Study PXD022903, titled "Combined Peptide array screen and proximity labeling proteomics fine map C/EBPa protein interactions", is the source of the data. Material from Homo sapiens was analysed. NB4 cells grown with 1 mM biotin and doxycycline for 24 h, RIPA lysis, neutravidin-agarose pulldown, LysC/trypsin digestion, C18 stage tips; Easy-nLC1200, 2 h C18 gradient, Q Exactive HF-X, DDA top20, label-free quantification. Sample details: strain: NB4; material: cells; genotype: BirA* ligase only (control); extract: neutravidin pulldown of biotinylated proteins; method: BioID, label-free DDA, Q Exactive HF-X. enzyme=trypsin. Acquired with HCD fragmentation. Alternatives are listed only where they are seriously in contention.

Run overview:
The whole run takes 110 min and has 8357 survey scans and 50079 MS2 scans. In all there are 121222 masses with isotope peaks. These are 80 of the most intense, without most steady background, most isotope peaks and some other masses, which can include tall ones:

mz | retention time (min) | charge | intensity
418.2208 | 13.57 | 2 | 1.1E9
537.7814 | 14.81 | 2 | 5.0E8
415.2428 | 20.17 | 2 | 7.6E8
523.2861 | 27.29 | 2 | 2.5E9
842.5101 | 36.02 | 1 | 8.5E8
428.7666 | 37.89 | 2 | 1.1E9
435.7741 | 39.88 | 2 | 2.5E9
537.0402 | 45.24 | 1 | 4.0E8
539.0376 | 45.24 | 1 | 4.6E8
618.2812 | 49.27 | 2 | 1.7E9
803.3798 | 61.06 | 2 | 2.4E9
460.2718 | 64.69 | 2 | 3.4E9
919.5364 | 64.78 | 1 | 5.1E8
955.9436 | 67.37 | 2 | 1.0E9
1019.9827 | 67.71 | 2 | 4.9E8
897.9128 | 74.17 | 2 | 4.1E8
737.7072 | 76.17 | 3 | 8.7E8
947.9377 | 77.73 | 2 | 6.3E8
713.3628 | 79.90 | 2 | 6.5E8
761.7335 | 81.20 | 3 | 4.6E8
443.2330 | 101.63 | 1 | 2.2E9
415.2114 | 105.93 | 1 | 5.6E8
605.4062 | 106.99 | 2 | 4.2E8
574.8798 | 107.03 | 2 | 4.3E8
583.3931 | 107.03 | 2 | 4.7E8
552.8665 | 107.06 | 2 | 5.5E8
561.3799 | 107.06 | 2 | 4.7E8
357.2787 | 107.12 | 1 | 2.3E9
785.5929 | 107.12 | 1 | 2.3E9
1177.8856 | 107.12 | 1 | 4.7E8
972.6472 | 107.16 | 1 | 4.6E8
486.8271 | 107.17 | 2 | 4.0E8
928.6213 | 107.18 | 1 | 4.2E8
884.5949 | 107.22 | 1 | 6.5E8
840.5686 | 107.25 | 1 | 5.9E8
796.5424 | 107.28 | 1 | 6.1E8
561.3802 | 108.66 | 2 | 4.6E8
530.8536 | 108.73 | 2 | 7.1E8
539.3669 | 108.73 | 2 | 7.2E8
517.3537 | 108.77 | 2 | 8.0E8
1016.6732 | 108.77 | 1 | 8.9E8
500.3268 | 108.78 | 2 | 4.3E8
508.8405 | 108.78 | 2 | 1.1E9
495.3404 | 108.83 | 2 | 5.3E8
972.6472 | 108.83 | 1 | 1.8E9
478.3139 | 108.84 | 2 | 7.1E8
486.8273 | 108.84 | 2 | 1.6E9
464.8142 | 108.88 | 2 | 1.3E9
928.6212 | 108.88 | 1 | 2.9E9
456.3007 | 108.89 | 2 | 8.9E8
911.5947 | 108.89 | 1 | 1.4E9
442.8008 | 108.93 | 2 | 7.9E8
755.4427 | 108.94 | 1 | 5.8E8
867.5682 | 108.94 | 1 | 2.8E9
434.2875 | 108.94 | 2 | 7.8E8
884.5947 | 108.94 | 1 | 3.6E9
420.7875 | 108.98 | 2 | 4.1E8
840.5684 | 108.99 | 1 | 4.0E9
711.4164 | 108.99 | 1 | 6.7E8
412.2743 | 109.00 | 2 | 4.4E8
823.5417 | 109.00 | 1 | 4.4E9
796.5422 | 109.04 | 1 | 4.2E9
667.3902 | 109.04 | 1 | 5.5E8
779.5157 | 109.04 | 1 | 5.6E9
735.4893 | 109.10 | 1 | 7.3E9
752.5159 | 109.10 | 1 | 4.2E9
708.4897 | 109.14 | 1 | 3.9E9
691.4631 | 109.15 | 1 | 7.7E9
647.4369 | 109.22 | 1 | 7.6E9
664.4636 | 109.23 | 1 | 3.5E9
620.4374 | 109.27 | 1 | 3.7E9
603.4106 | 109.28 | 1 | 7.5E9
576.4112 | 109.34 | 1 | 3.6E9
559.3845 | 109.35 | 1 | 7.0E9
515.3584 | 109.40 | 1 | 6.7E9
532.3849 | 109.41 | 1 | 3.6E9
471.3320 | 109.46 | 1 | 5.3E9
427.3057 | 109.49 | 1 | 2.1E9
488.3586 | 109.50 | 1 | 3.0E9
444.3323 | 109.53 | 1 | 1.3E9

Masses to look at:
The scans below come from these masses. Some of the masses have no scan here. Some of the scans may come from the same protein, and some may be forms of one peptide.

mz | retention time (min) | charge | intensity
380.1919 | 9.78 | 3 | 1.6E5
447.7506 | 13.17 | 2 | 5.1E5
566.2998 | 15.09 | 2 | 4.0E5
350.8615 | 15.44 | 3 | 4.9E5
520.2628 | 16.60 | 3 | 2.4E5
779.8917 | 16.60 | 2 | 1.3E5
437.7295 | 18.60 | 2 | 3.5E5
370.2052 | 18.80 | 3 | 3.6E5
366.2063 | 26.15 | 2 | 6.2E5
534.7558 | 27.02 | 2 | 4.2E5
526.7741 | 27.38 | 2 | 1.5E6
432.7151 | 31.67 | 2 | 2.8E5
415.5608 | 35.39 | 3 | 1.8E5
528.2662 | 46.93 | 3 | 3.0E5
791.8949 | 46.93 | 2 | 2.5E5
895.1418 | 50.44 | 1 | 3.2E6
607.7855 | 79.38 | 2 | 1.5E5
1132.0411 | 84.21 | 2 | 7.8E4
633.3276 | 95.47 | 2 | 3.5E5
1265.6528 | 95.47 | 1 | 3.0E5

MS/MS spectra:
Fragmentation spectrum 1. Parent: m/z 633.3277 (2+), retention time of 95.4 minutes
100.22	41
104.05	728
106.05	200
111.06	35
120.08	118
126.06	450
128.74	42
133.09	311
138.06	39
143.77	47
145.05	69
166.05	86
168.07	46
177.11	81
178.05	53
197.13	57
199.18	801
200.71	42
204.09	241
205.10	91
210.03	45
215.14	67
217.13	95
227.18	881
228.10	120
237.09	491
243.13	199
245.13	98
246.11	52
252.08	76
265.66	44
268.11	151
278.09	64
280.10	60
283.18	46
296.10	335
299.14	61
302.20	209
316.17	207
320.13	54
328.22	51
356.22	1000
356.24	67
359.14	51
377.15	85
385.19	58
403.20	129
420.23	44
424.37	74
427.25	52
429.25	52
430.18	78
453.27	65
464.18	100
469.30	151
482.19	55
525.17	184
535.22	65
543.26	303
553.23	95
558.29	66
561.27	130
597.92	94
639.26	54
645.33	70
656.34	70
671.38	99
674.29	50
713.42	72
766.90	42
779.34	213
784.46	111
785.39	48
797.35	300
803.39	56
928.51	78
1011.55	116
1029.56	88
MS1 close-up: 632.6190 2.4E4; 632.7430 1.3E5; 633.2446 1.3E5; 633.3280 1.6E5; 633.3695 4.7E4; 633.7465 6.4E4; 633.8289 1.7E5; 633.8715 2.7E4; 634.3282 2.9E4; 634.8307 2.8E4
ID: ILELPFASGTMS [secure, 99%]
Source protein: Ovalbumin (SERPINB14, P01012, Gallus gallus), a common contaminant
Explained peaks: 104.05 imm M | 106.05 y1 | 120.08 imm F | 199.18 a2 | 215.14 internal LE-CO | 217.13 internal PF-CO | 227.18 b2 | 228.10 internal SGT-H2O | 237.09 y2 | 243.13 internal LE | 245.13 internal PF | 246.11 internal SGT | 316.17 internal PFA | 320.13 y3-H2O | 328.22 a3 | 356.22 b3 | 377.15 y4-H2O | 403.20 internal PFAS | 429.25 internal LPFA | 453.27 internal LELP | 464.18 y5-H2O | 469.30 b4 | 482.19 y5 | 535.22 y6-H2O | 553.23 y6 | 561.27 internal PFASGT | 713.42 b6 | 779.34 y8-H2O | 784.46 b7 | 797.35 y8 | 928.51 b9 | 1011.55 b10-H2O | 1029.56 b10

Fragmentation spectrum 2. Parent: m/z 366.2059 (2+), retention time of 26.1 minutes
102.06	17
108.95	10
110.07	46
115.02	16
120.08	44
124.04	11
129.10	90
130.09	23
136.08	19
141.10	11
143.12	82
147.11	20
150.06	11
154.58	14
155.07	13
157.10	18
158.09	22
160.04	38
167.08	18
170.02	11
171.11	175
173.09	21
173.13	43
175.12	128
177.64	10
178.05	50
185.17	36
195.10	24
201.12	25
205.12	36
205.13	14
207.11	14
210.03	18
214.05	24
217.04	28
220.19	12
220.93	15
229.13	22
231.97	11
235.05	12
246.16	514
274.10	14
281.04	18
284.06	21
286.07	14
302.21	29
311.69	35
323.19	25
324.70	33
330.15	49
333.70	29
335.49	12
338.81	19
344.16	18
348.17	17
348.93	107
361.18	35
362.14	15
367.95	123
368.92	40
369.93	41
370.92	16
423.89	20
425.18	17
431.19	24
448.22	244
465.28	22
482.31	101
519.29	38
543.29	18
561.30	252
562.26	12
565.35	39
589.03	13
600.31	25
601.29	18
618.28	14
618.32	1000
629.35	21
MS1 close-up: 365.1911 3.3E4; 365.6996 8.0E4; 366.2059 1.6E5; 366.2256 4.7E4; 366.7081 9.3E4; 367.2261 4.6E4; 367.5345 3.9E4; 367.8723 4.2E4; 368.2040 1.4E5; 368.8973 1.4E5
ID: IGLSDAR [secure, 99%]
Source protein: Polymerase delta-interacting protein 3 (POLDIP3, Q9BY77)
Explained peaks: 143.12 a2 | 158.09 y1-NH3 | 171.11 b2 | 173.13 internal LS-CO | 175.12 y1 | 201.12 internal LS | 229.13 y2-NH3 | 246.16 y2 | 274.10 internal SDA | 344.16 y3-NH3 | 361.18 y3 | 431.19 y4-NH3 | 448.22 y4 | 543.29 y5-H2O | 561.30 y5 | 600.31 y6-H2O | 601.29 y6-NH3 | 618.32 y6

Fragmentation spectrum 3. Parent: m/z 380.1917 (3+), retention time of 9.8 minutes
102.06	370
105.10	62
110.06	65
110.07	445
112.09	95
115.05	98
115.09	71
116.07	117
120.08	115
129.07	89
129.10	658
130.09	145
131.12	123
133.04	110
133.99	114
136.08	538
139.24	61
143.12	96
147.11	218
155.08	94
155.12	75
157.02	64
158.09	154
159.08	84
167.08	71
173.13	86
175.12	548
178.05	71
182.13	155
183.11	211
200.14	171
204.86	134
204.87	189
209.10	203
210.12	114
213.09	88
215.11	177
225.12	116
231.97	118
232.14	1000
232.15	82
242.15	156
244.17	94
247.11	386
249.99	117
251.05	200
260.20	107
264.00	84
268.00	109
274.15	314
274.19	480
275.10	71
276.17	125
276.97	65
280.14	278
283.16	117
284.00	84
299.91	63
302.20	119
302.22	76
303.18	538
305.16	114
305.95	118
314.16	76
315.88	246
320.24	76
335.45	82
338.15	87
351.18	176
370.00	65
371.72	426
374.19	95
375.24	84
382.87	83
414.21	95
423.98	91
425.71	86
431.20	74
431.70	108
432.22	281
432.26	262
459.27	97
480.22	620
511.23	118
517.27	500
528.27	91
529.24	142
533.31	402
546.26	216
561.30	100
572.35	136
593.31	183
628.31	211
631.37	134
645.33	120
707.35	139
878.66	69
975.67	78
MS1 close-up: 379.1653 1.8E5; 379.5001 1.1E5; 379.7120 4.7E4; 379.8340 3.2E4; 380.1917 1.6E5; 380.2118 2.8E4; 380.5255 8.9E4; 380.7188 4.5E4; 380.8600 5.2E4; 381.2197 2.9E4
ID: AAHAEINEAGR [secure, 99%]
Source protein: Ovalbumin (SERPINB14, P01012, Gallus gallus), a common contaminant
Explained peaks: 102.06 imm E | 110.07 imm H | 112.09 imm R-NH3 | 115.09 a2 | 158.09 y1-NH3 | 175.12 y1 | 215.11 y2-NH3 | 232.14 y2 | 280.14 b3 | 303.18 y3 | 338.15 internal HAE | 351.18 b4 | 374.19 precursor-H2O^3 | 414.21 y4-H2O | 432.22 y4 | 480.22 b5 | 529.24 y5-NH3 | 546.26 y5 | 593.31 b6 | 707.35 b7

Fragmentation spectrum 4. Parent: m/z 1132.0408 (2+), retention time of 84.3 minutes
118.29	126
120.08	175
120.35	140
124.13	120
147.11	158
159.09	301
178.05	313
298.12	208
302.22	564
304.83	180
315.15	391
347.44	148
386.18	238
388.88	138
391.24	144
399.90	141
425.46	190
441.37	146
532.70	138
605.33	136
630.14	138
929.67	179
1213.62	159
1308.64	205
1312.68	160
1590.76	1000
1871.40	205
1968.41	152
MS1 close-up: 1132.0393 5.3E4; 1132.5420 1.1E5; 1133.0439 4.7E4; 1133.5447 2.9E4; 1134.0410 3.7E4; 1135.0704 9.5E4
ID: WQASSLPADDLC(cam)TENAIMLK [probable, 90%]
Source protein: Cytoplasmic dynein 1 heavy chain 1 (DYNC1H1, Q14204)
Explained peaks: 147.11 y1 | 159.09 imm W | 298.12 b2-NH3 | 315.15 b2 | 386.18 b3 | 391.24 y3 | 1590.76 y14

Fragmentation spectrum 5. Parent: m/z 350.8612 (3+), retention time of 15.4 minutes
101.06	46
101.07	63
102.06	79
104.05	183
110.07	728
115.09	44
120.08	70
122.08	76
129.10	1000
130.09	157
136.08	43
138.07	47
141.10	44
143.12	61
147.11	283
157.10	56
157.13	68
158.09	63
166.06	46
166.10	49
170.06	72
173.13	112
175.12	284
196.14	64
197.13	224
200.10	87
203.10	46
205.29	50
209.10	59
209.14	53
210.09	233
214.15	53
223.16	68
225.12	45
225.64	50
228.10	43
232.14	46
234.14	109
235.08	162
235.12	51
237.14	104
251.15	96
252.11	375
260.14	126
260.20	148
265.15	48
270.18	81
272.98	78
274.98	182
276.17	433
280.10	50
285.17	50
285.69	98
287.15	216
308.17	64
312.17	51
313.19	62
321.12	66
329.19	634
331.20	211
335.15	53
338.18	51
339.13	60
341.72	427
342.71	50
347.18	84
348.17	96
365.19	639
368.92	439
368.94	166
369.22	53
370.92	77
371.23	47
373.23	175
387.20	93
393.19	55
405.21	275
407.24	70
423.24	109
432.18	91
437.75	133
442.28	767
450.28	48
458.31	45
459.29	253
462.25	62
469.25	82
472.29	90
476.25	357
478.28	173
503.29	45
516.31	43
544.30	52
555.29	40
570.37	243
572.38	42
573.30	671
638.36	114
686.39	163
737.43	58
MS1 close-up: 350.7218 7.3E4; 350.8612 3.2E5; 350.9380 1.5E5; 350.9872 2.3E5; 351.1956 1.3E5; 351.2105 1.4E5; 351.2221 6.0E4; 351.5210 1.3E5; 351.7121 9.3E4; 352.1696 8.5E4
ID: INHLPAETR [secure, 99%]
Source protein: BRCA1-associated protein (BRAP, Q7Z569)
Explained peaks: 102.06 imm E | 110.07 imm H | 158.09 y1-NH3 | 175.12 y1 | 276.17 y2 | 287.15 y5^2 | 347.18 b3-H2O | 348.17 b3-NH3 | 365.19 b3 | 387.20 y3-H2O | 405.21 y3 | 450.28 a4 | 462.25 internal NHLP | 469.25 y8^2 | 476.25 y4 | 478.28 b4 | 555.29 y5-H2O | 573.30 y5 | 686.39 y6

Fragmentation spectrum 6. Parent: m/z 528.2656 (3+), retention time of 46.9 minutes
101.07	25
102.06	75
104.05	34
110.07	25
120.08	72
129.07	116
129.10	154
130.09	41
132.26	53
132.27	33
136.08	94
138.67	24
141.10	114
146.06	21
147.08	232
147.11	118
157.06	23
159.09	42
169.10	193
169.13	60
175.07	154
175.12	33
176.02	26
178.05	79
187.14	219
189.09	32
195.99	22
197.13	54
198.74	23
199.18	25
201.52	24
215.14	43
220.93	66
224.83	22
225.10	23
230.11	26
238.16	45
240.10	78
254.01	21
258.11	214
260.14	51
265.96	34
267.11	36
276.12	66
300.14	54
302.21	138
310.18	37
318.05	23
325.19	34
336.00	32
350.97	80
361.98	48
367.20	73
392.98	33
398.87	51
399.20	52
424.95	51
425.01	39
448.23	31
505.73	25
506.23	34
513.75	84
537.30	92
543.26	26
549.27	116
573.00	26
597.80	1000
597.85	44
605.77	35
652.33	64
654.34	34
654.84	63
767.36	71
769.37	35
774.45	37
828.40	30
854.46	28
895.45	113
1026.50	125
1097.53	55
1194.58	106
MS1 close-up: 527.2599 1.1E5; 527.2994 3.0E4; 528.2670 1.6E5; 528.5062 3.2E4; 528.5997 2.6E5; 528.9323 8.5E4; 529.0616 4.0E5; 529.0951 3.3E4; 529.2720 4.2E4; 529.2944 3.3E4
ID: SSTIPAMKDDGIGYK [secure, 99%]
Source protein: Transcriptional regulator Kaiso (ZBTB33, Q86T24)
Explained peaks: 104.05 imm M | 129.10 y1-H2O | 130.09 y1-NH3 | 136.08 imm Y | 141.10 internal PA-CO | 147.08 a2 | 147.11 y1 | 157.06 b2-H2O | 169.10 internal PA | 175.07 b2 | 187.14 internal TI-CO | 189.09 internal ST | 197.13 internal TI-H2O | 215.14 internal TI | 258.11 b3-H2O | 260.14 internal MK | 276.12 b3 | 300.14 internal PAM | 310.18 y2 | 367.20 y3 | 448.23 y8^2 | 513.75 y9^2 | 537.30 y5 | 543.26 internal PAMKD | 549.27 y10^2 | 597.80 y11^2 | 652.33 y6 | 654.34 y12^2 | 767.36 y7 | 895.45 y8 | 1026.50 y9 | 1097.53 y10 | 1194.58 y11

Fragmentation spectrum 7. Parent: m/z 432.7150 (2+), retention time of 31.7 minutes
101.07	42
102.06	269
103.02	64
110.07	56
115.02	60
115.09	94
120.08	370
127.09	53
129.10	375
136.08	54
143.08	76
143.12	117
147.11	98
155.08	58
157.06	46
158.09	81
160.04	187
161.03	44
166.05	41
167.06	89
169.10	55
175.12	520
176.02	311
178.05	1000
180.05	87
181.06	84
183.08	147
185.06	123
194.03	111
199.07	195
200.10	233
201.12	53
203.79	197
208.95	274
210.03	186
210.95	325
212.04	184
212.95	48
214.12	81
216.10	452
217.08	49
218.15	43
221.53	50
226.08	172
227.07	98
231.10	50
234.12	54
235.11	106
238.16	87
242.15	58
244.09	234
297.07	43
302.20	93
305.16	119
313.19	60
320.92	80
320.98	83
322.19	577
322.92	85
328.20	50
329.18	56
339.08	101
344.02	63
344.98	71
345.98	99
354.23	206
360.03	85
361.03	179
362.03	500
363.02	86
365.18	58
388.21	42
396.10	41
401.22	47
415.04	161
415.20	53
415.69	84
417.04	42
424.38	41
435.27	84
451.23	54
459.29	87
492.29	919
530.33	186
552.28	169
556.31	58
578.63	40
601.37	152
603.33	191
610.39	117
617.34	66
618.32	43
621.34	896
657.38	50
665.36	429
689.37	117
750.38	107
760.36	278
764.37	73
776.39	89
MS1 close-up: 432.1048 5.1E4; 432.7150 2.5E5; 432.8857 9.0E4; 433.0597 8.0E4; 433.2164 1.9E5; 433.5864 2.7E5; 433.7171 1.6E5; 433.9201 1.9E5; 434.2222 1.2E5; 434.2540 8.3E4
ID: NEEGIFR [secure, 99%]
Source protein: Rho GTPase-activating protein 25 (ARHGAP25, P42331)
Explained peaks: 102.06 imm E | 120.08 imm F | 158.09 y1-NH3 | 175.12 y1 | 216.10 a2 | 226.08 b2-H2O | 227.07 b2-NH3 | 244.09 b2 | 305.16 y2-NH3 | 322.19 y2 | 435.27 y3 | 492.29 y4 | 603.33 y5-H2O | 621.34 y5 | 750.38 y6
Another precursor seems to contribute: VDKAAAAAAALQAK/3 at m/z 433.59, with 147.11 y1 | 218.15 y2 | 459.29 y4 | 530.33 y5 | 556.31 b6 | 601.37 y6

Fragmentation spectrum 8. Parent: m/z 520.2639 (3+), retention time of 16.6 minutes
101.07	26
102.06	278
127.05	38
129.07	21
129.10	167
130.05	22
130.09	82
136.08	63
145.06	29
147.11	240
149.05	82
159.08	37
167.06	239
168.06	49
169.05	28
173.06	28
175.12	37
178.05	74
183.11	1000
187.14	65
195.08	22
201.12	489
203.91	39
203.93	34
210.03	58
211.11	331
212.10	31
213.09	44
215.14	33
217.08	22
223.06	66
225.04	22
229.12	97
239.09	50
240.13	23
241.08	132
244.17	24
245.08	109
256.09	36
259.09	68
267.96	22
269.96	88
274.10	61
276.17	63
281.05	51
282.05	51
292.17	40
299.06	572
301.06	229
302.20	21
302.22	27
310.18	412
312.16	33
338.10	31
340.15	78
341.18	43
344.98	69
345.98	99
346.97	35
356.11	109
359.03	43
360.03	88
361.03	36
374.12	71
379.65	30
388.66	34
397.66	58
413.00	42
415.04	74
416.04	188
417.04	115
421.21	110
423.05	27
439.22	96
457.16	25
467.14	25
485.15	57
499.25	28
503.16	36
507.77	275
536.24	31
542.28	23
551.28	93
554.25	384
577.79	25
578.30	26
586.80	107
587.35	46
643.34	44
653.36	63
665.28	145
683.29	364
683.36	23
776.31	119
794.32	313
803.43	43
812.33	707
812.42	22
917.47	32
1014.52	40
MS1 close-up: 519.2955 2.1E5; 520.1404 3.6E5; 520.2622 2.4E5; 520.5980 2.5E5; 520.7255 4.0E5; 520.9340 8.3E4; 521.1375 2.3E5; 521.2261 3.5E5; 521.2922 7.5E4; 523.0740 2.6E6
ID: GDTLASPNSETGPGKK [probable, 90%]
Source protein: Rho GTPase-activating protein 25 (ARHGAP25, P42331)
Explained peaks: 102.06 imm E | 129.10 y1-H2O | 130.09 y1-NH3 | 145.06 a2 | 147.11 y1 | 173.06 b2 | 256.09 b3-H2O | 274.10 b3 | 499.25 y10-NH3^2 | 507.77 y10^2 | 542.28 y11-H2O^2 | 551.28 y11^2 | 577.79 y12-H2O^2 | 578.30 y12-H2O^2 M+1 | 586.80 y12^2 | 587.35 y6 | 643.34 y13^2 | 803.43 y8 | 917.47 y9 | 1014.52 y10
Another precursor seems to contribute: EVEEDEYK/2 at m/z 520.73, with 229.12 b2 | 310.18 y2 | 439.22 y3 | 554.25 y4 | 683.29 y5 | 812.33 y6

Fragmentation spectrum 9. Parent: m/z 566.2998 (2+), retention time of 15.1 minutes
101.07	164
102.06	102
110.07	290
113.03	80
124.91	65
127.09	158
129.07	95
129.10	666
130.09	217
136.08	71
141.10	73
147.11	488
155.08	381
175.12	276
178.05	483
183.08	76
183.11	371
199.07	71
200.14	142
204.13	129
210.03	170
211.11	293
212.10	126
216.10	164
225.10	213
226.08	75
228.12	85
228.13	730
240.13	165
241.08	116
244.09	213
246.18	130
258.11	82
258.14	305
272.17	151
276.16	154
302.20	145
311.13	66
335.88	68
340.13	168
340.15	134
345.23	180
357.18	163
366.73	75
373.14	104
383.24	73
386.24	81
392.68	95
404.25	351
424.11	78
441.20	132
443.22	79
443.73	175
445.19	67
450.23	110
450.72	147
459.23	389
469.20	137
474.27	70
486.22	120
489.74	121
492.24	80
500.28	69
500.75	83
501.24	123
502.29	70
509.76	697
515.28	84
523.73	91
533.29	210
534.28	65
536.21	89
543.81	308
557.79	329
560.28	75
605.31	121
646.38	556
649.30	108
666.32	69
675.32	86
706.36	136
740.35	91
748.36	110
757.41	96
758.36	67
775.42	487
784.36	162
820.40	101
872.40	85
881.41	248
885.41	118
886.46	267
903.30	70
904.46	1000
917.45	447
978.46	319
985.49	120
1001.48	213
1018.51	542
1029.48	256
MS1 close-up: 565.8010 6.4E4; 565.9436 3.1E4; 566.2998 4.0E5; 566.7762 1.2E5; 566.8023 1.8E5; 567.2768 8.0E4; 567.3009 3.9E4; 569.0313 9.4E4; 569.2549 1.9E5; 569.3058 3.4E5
ID: LNEELEKEK [secure, 99%]
Source protein: Rho GTPase-activating protein 25 (ARHGAP25, P42331)
Explained peaks: 102.06 imm E | 129.10 y1-H2O | 130.09 y1-NH3 | 147.11 y1 | 200.14 a2 | 211.11 b2-NH3 | 216.10 internal NE-CO | 226.08 internal NE-H2O | 228.13 b2 | 244.09 internal NE | 258.14 y2-H2O | 276.16 y2 | 340.15 b3-NH3 | 357.18 b3 | 373.14 internal NEE | 386.24 y3-H2O | 404.25 y3 | 443.73 y7-H2O^2 | 469.20 b4-NH3 | 486.22 b4 | 500.75 y8-H2O^2 | 501.24 y8-NH3^2 | 509.76 y8^2 | 515.28 y4-H2O | 533.29 y4 | 557.79 precursor-NH3^2 | 646.38 y5 | 757.41 y6-H2O | 775.42 y6 | 886.46 y7-H2O | 904.46 y7 | 985.49 b8 | 1001.48 y8-NH3 | 1018.51 y8

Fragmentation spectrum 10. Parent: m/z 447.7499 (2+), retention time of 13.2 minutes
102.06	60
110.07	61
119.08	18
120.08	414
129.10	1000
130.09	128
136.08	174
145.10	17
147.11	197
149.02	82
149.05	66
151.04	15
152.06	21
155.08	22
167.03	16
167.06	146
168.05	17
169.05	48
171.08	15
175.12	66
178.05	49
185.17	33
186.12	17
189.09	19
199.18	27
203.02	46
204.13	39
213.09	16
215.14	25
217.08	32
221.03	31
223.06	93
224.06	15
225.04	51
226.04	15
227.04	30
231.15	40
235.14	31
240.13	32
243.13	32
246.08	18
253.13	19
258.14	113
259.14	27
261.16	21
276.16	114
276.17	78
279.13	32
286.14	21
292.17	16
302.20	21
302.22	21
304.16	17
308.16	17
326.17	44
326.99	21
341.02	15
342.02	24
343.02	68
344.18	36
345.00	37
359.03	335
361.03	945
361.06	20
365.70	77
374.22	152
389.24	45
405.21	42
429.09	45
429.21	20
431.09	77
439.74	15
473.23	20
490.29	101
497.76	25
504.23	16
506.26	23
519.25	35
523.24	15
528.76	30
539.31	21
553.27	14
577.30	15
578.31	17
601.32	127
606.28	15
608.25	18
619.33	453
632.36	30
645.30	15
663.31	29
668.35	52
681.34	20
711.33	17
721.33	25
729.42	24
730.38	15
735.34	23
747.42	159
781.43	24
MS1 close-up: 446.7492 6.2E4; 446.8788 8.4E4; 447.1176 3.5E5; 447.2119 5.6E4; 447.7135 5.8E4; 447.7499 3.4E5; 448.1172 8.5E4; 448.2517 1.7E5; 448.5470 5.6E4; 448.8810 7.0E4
ID: FKETIEK [secure, 99%]
Source protein: BRCA1-associated protein (BRAP, Q7Z569)
Explained peaks: 102.06 imm E | 120.08 imm F | 129.10 y1-H2O | 130.09 y1-NH3 | 147.11 y1 | 258.14 y2-H2O | 259.14 b2-NH3 | 276.16 y2 | 276.17 b2 | 326.17 internal ETI-H2O | 344.18 internal ETI | 365.70 y6-NH3^2 | 374.22 y6^2 | 389.24 y3 | 405.21 b3 | 473.23 internal ETIE | 490.29 y4 | 506.26 b4 | 601.32 y5-H2O | 619.33 y5 | 729.42 y6-H2O | 730.38 b6-H2O | 747.42 y6

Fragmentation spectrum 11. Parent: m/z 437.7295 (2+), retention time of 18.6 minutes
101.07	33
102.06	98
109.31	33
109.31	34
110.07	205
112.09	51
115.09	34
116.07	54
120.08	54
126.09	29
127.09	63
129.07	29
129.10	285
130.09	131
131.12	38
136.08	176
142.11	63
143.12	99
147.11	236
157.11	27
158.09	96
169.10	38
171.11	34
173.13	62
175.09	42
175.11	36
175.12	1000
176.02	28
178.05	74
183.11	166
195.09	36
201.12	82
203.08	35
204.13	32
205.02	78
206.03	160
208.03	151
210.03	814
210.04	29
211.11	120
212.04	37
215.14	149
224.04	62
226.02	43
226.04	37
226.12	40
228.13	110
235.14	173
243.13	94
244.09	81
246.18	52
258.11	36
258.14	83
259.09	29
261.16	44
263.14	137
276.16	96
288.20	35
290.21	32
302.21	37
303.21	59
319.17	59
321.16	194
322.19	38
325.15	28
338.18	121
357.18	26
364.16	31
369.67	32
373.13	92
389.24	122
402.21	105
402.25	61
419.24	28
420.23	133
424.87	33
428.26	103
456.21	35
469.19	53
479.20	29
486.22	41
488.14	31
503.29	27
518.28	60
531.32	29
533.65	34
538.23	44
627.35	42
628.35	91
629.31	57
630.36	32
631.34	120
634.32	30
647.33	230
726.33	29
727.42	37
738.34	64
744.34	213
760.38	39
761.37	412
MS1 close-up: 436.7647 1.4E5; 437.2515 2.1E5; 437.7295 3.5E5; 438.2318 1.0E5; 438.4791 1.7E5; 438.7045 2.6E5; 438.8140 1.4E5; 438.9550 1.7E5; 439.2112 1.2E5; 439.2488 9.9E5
Against scan 9, this peptide measures about 257.14 Da lighter. The peaks in common include that scan's b2, b3, b4, y1 and y2. Moved by the same mass: that scan's y5 to 389.24 (y3 here), y6 to 518.28 (y4 here), y7 to 647.33 (y5 here), y8 to 761.37 (y6 here).
ID: LNEELEK [probable, 95%]
Source protein: Rho GTPase-activating protein 25 (ARHGAP25, P42331) (or a close relative)
Explained peaks: 102.06 imm E | 129.10 y1-H2O | 130.09 y1-NH3 | 147.11 y1 | 211.11 b2-NH3 | 228.13 b2 | 258.14 y2-H2O | 276.16 y2 | 357.18 b3 | 373.13 internal NEE | 389.24 y3 | 469.19 b4-NH3 | 486.22 b4 | 518.28 y4 | 629.31 y5-H2O | 647.33 y5 | 744.34 y6-NH3 | 761.37 y6

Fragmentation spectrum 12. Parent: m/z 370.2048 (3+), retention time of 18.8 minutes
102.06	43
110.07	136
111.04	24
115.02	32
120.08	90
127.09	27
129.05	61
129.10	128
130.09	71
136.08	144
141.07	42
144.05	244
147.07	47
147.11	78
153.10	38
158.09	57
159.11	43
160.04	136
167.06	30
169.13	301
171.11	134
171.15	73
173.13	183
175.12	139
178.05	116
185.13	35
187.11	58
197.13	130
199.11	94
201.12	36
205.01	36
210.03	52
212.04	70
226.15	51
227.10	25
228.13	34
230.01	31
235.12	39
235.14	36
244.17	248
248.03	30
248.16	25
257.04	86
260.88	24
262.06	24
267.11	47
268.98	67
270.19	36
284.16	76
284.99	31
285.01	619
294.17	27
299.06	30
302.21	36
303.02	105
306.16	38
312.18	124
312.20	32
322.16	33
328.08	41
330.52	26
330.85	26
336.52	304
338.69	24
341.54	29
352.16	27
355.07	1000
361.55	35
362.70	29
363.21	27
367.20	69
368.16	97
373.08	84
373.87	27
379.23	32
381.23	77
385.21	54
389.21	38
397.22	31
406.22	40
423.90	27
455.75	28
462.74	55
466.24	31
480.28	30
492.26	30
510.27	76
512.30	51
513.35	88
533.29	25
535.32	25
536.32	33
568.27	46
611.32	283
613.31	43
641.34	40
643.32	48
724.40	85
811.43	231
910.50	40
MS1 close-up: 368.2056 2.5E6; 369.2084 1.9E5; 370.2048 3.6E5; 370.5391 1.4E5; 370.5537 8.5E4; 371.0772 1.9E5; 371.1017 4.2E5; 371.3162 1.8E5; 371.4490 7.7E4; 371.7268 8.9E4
ID: TPVSITEHPK [secure, 99%]
Source protein: Cytoplasmic dynein 1 heavy chain 1 (DYNC1H1, Q14204)
Explained peaks: 102.06 imm E | 110.07 imm H | 129.10 y1-H2O | 130.09 y1-NH3 | 147.11 y1 | 171.11 a2 | 199.11 b2 | 226.15 y2-H2O | 244.17 y2 | 284.16 internal PVS | 306.16 y5^2 | 336.52 y9^3 | 362.70 y6^2 | 363.21 y3-H2O | 367.20 b4-H2O | 368.16 internal TEH | 381.23 y3 | 385.21 b4 | 397.22 y7-H2O^2 | 406.22 y7^2 | 455.75 y8^2 | 480.28 b5-H2O | 492.26 y4-H2O | 510.27 y4 | 611.32 y5 | 724.40 y6 | 811.43 y7 | 910.50 y8

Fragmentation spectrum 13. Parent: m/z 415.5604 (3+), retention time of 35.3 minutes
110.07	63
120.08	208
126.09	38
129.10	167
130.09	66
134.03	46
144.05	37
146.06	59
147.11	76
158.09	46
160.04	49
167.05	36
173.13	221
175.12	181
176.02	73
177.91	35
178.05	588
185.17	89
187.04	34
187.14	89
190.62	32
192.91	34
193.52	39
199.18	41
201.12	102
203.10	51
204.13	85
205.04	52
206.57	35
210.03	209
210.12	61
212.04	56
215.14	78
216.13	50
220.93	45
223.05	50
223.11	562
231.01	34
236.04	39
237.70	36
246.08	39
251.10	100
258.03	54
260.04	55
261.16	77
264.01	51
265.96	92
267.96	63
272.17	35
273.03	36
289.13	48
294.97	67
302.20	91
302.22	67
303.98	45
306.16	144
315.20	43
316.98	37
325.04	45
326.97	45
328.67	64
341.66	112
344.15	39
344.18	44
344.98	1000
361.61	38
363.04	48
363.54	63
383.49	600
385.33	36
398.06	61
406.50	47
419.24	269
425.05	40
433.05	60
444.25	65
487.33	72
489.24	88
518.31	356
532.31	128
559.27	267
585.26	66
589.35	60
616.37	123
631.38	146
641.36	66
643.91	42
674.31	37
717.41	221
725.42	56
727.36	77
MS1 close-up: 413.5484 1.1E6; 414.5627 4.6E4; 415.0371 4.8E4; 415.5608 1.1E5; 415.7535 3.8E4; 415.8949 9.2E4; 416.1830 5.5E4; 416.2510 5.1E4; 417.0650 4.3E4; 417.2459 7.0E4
ID: SKVEDPAVIMR [secure, 99%]
Source protein: Rho GTPase-activating protein 25 (ARHGAP25, P42331)
Explained peaks: 158.09 y1-NH3 | 175.12 y1 | 210.12 y3^2 | 216.13 b2 | 289.13 y2-NH3 | 306.16 y2 | 315.20 b3 | 328.67 b6^2 | 419.24 y3 | 444.25 b4 | 518.31 y4 | 559.27 b5 | 589.35 y5 | 727.36 b7

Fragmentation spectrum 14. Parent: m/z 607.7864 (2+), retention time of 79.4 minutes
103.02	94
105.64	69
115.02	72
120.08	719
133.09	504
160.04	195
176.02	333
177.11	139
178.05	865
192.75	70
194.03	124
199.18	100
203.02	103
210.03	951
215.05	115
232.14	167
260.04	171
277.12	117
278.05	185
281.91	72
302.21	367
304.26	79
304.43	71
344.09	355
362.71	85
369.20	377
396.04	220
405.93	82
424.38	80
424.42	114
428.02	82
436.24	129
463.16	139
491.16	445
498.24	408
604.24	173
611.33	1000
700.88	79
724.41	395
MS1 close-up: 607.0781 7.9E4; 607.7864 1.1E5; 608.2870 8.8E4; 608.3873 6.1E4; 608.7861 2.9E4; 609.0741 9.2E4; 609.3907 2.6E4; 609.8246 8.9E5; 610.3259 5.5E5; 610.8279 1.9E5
ID: C(pyrocam)AEFILEHGR [favoured, 75%]
Source protein: Rho GTPase-activating protein 25 (ARHGAP25, P42331), if the peptide is right
Explained peaks: 120.08 imm F | 215.05 b2 | 232.14 y2 | 277.12 internal EF | 344.09 b3 | 362.71 y6^2 | 369.20 y3 | 436.24 y7^2 | 463.16 a4 | 491.16 b4 | 498.24 y4 | 604.24 b5 | 611.33 y5 | 724.41 y6

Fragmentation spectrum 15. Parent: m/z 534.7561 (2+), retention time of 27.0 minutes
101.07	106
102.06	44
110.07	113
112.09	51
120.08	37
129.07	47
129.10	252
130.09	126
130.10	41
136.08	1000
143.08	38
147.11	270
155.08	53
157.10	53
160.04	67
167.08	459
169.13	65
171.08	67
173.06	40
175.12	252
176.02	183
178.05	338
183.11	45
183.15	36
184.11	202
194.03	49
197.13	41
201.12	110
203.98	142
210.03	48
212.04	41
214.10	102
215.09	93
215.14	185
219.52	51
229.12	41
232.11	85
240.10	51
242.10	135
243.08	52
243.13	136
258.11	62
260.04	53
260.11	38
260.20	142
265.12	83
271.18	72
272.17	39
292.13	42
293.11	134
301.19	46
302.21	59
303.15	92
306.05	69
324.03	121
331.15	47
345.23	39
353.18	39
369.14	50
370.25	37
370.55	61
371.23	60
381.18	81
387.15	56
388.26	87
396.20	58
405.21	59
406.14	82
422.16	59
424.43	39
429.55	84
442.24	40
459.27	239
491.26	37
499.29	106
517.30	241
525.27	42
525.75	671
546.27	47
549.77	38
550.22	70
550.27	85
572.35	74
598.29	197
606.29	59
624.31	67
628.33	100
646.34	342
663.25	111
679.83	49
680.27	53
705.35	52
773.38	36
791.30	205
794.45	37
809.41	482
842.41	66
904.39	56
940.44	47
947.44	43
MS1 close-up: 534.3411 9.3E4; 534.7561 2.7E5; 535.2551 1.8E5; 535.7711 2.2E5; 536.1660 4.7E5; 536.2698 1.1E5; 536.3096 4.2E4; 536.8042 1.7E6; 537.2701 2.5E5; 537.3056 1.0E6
ID: QMYEEQIK [secure, 99%]
Source protein: Rho GTPase-activating protein 25 (ARHGAP25, P42331)
Explained peaks: 101.07 a1 | 102.06 imm E | 129.10 y1-H2O | 130.09 y1-NH3 | 136.08 imm Y | 147.11 y1 | 232.11 a2 | 240.10 internal EQ-H2O | 242.10 b2-H2O | 243.08 b2-NH3 | 258.11 internal EQ | 260.11 b2 | 260.20 y2 | 265.12 internal YE-CO | 293.11 internal YE | 369.14 internal EEQ-H2O | 370.25 y3-H2O | 371.23 y3-NH3 | 387.15 internal EEQ | 388.26 y3 | 396.20 y6-H2O^2 | 405.21 y6^2 | 406.14 b3-NH3 | 422.16 internal YEE | 499.29 y4-H2O | 517.30 y4 | 525.75 precursor-H2O^2 | 550.22 internal YEEQ | 628.33 y5-H2O | 646.34 y5 | 663.25 b5-H2O | 791.30 b6-H2O | 809.41 y6 | 904.39 b7-H2O | 940.44 y7

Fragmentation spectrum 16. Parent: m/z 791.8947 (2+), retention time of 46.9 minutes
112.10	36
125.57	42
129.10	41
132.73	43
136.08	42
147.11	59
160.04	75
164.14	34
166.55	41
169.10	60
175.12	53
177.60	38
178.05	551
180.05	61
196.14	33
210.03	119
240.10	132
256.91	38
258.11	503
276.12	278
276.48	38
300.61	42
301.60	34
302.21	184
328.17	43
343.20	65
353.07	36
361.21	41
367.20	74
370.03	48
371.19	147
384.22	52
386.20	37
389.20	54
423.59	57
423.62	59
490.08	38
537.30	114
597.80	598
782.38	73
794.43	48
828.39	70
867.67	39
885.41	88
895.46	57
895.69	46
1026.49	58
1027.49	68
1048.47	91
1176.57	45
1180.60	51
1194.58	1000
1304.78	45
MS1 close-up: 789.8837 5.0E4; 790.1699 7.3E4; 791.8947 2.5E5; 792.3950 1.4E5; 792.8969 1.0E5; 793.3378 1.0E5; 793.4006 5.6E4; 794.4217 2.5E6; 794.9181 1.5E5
The same neutral mass as scan 6, in a different charge state and at about the same time. The peaks in common include that scan's b3, y1, y3, y5, y8, y9, y11 and y11^2.
ID: SSTIPAMKDDGIGYK [secure, 99%]
Source protein: Transcriptional regulator Kaiso (ZBTB33, Q86T24)
Explained peaks: 129.10 y1-H2O | 136.08 imm Y | 147.11 y1 | 169.10 internal PA | 258.11 b3-H2O | 276.12 b3 | 361.21 a4 | 367.20 y3 | 371.19 b4-H2O | 389.20 b4 | 537.30 y5 | 597.80 y11^2 | 895.46 y8 | 1026.49 y9 | 1027.49 y9 M+1 | 1176.57 y11-H2O | 1194.58 y11

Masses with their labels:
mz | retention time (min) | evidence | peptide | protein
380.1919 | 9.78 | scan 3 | AAHAEINEAGR | SERPINB14 of Gallus gallus, a contaminant
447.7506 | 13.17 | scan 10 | FKETIEK | BRAP
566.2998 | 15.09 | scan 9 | LNEELEKEK | ARHGAP25
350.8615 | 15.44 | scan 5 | INHLPAETR | BRAP
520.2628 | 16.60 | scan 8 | GDTLASPNSETGPGKK | ARHGAP25
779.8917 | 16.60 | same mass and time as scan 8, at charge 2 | GDTLASPNSETGPGKK | ARHGAP25
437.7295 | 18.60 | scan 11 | LNEELEK | ARHGAP25 (or a close relative)
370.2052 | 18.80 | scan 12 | TPVSITEHPK | DYNC1H1
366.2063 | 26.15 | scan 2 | IGLSDAR | POLDIP3
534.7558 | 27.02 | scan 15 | QMYEEQIK | ARHGAP25
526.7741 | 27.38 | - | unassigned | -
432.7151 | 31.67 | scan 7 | NEEGIFR | ARHGAP25
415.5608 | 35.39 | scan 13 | SKVEDPAVIMR | ARHGAP25
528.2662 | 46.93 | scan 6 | SSTIPAMKDDGIGYK | ZBTB33
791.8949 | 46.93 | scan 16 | SSTIPAMKDDGIGYK | ZBTB33
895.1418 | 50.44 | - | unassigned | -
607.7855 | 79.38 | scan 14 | C(pyrocam)AEFILEHGR (uncertain) | ARHGAP25, if the peptide is right
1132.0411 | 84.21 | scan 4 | WQASSLPADDLC(cam)TENAIMLK | DYNC1H1
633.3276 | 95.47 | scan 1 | ILELPFASGTMS | SERPINB14 of Gallus gallus, a contaminant
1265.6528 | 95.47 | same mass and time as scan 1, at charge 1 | ILELPFASGTMS | SERPINB14 of Gallus gallus, a contaminant

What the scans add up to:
- Scans 1 and 3: 2 peptides of Ovalbumin (SERPINB14, P01012, Gallus gallus), a common contaminant. These scans cover residues 230-241 and 330-340 of its 386 residues.
- Scans 4 and 12: 2 peptides of Cytoplasmic dynein 1 heavy chain 1 (DYNC1H1, Q14204). These scans cover residues 1688-1697 and 3562-3581 of its 4646 residues.
- Scans 5 and 10: 2 peptides of BRCA1-associated protein (BRAP, Q7Z569). These scans cover residues 445-451 and 546-554 of its 592 residues.
- Scans 7, 8, 9, 11, 13 and 15: 6 peptides of Rho GTPase-activating protein 25 (ARHGAP25, P42331). These scans cover residues 193-199, 323-333, 528-543, 569-576 and 592-600 of its 645 residues. 1 of the peptides could also come from a close relative. Scan 14 may belong here too.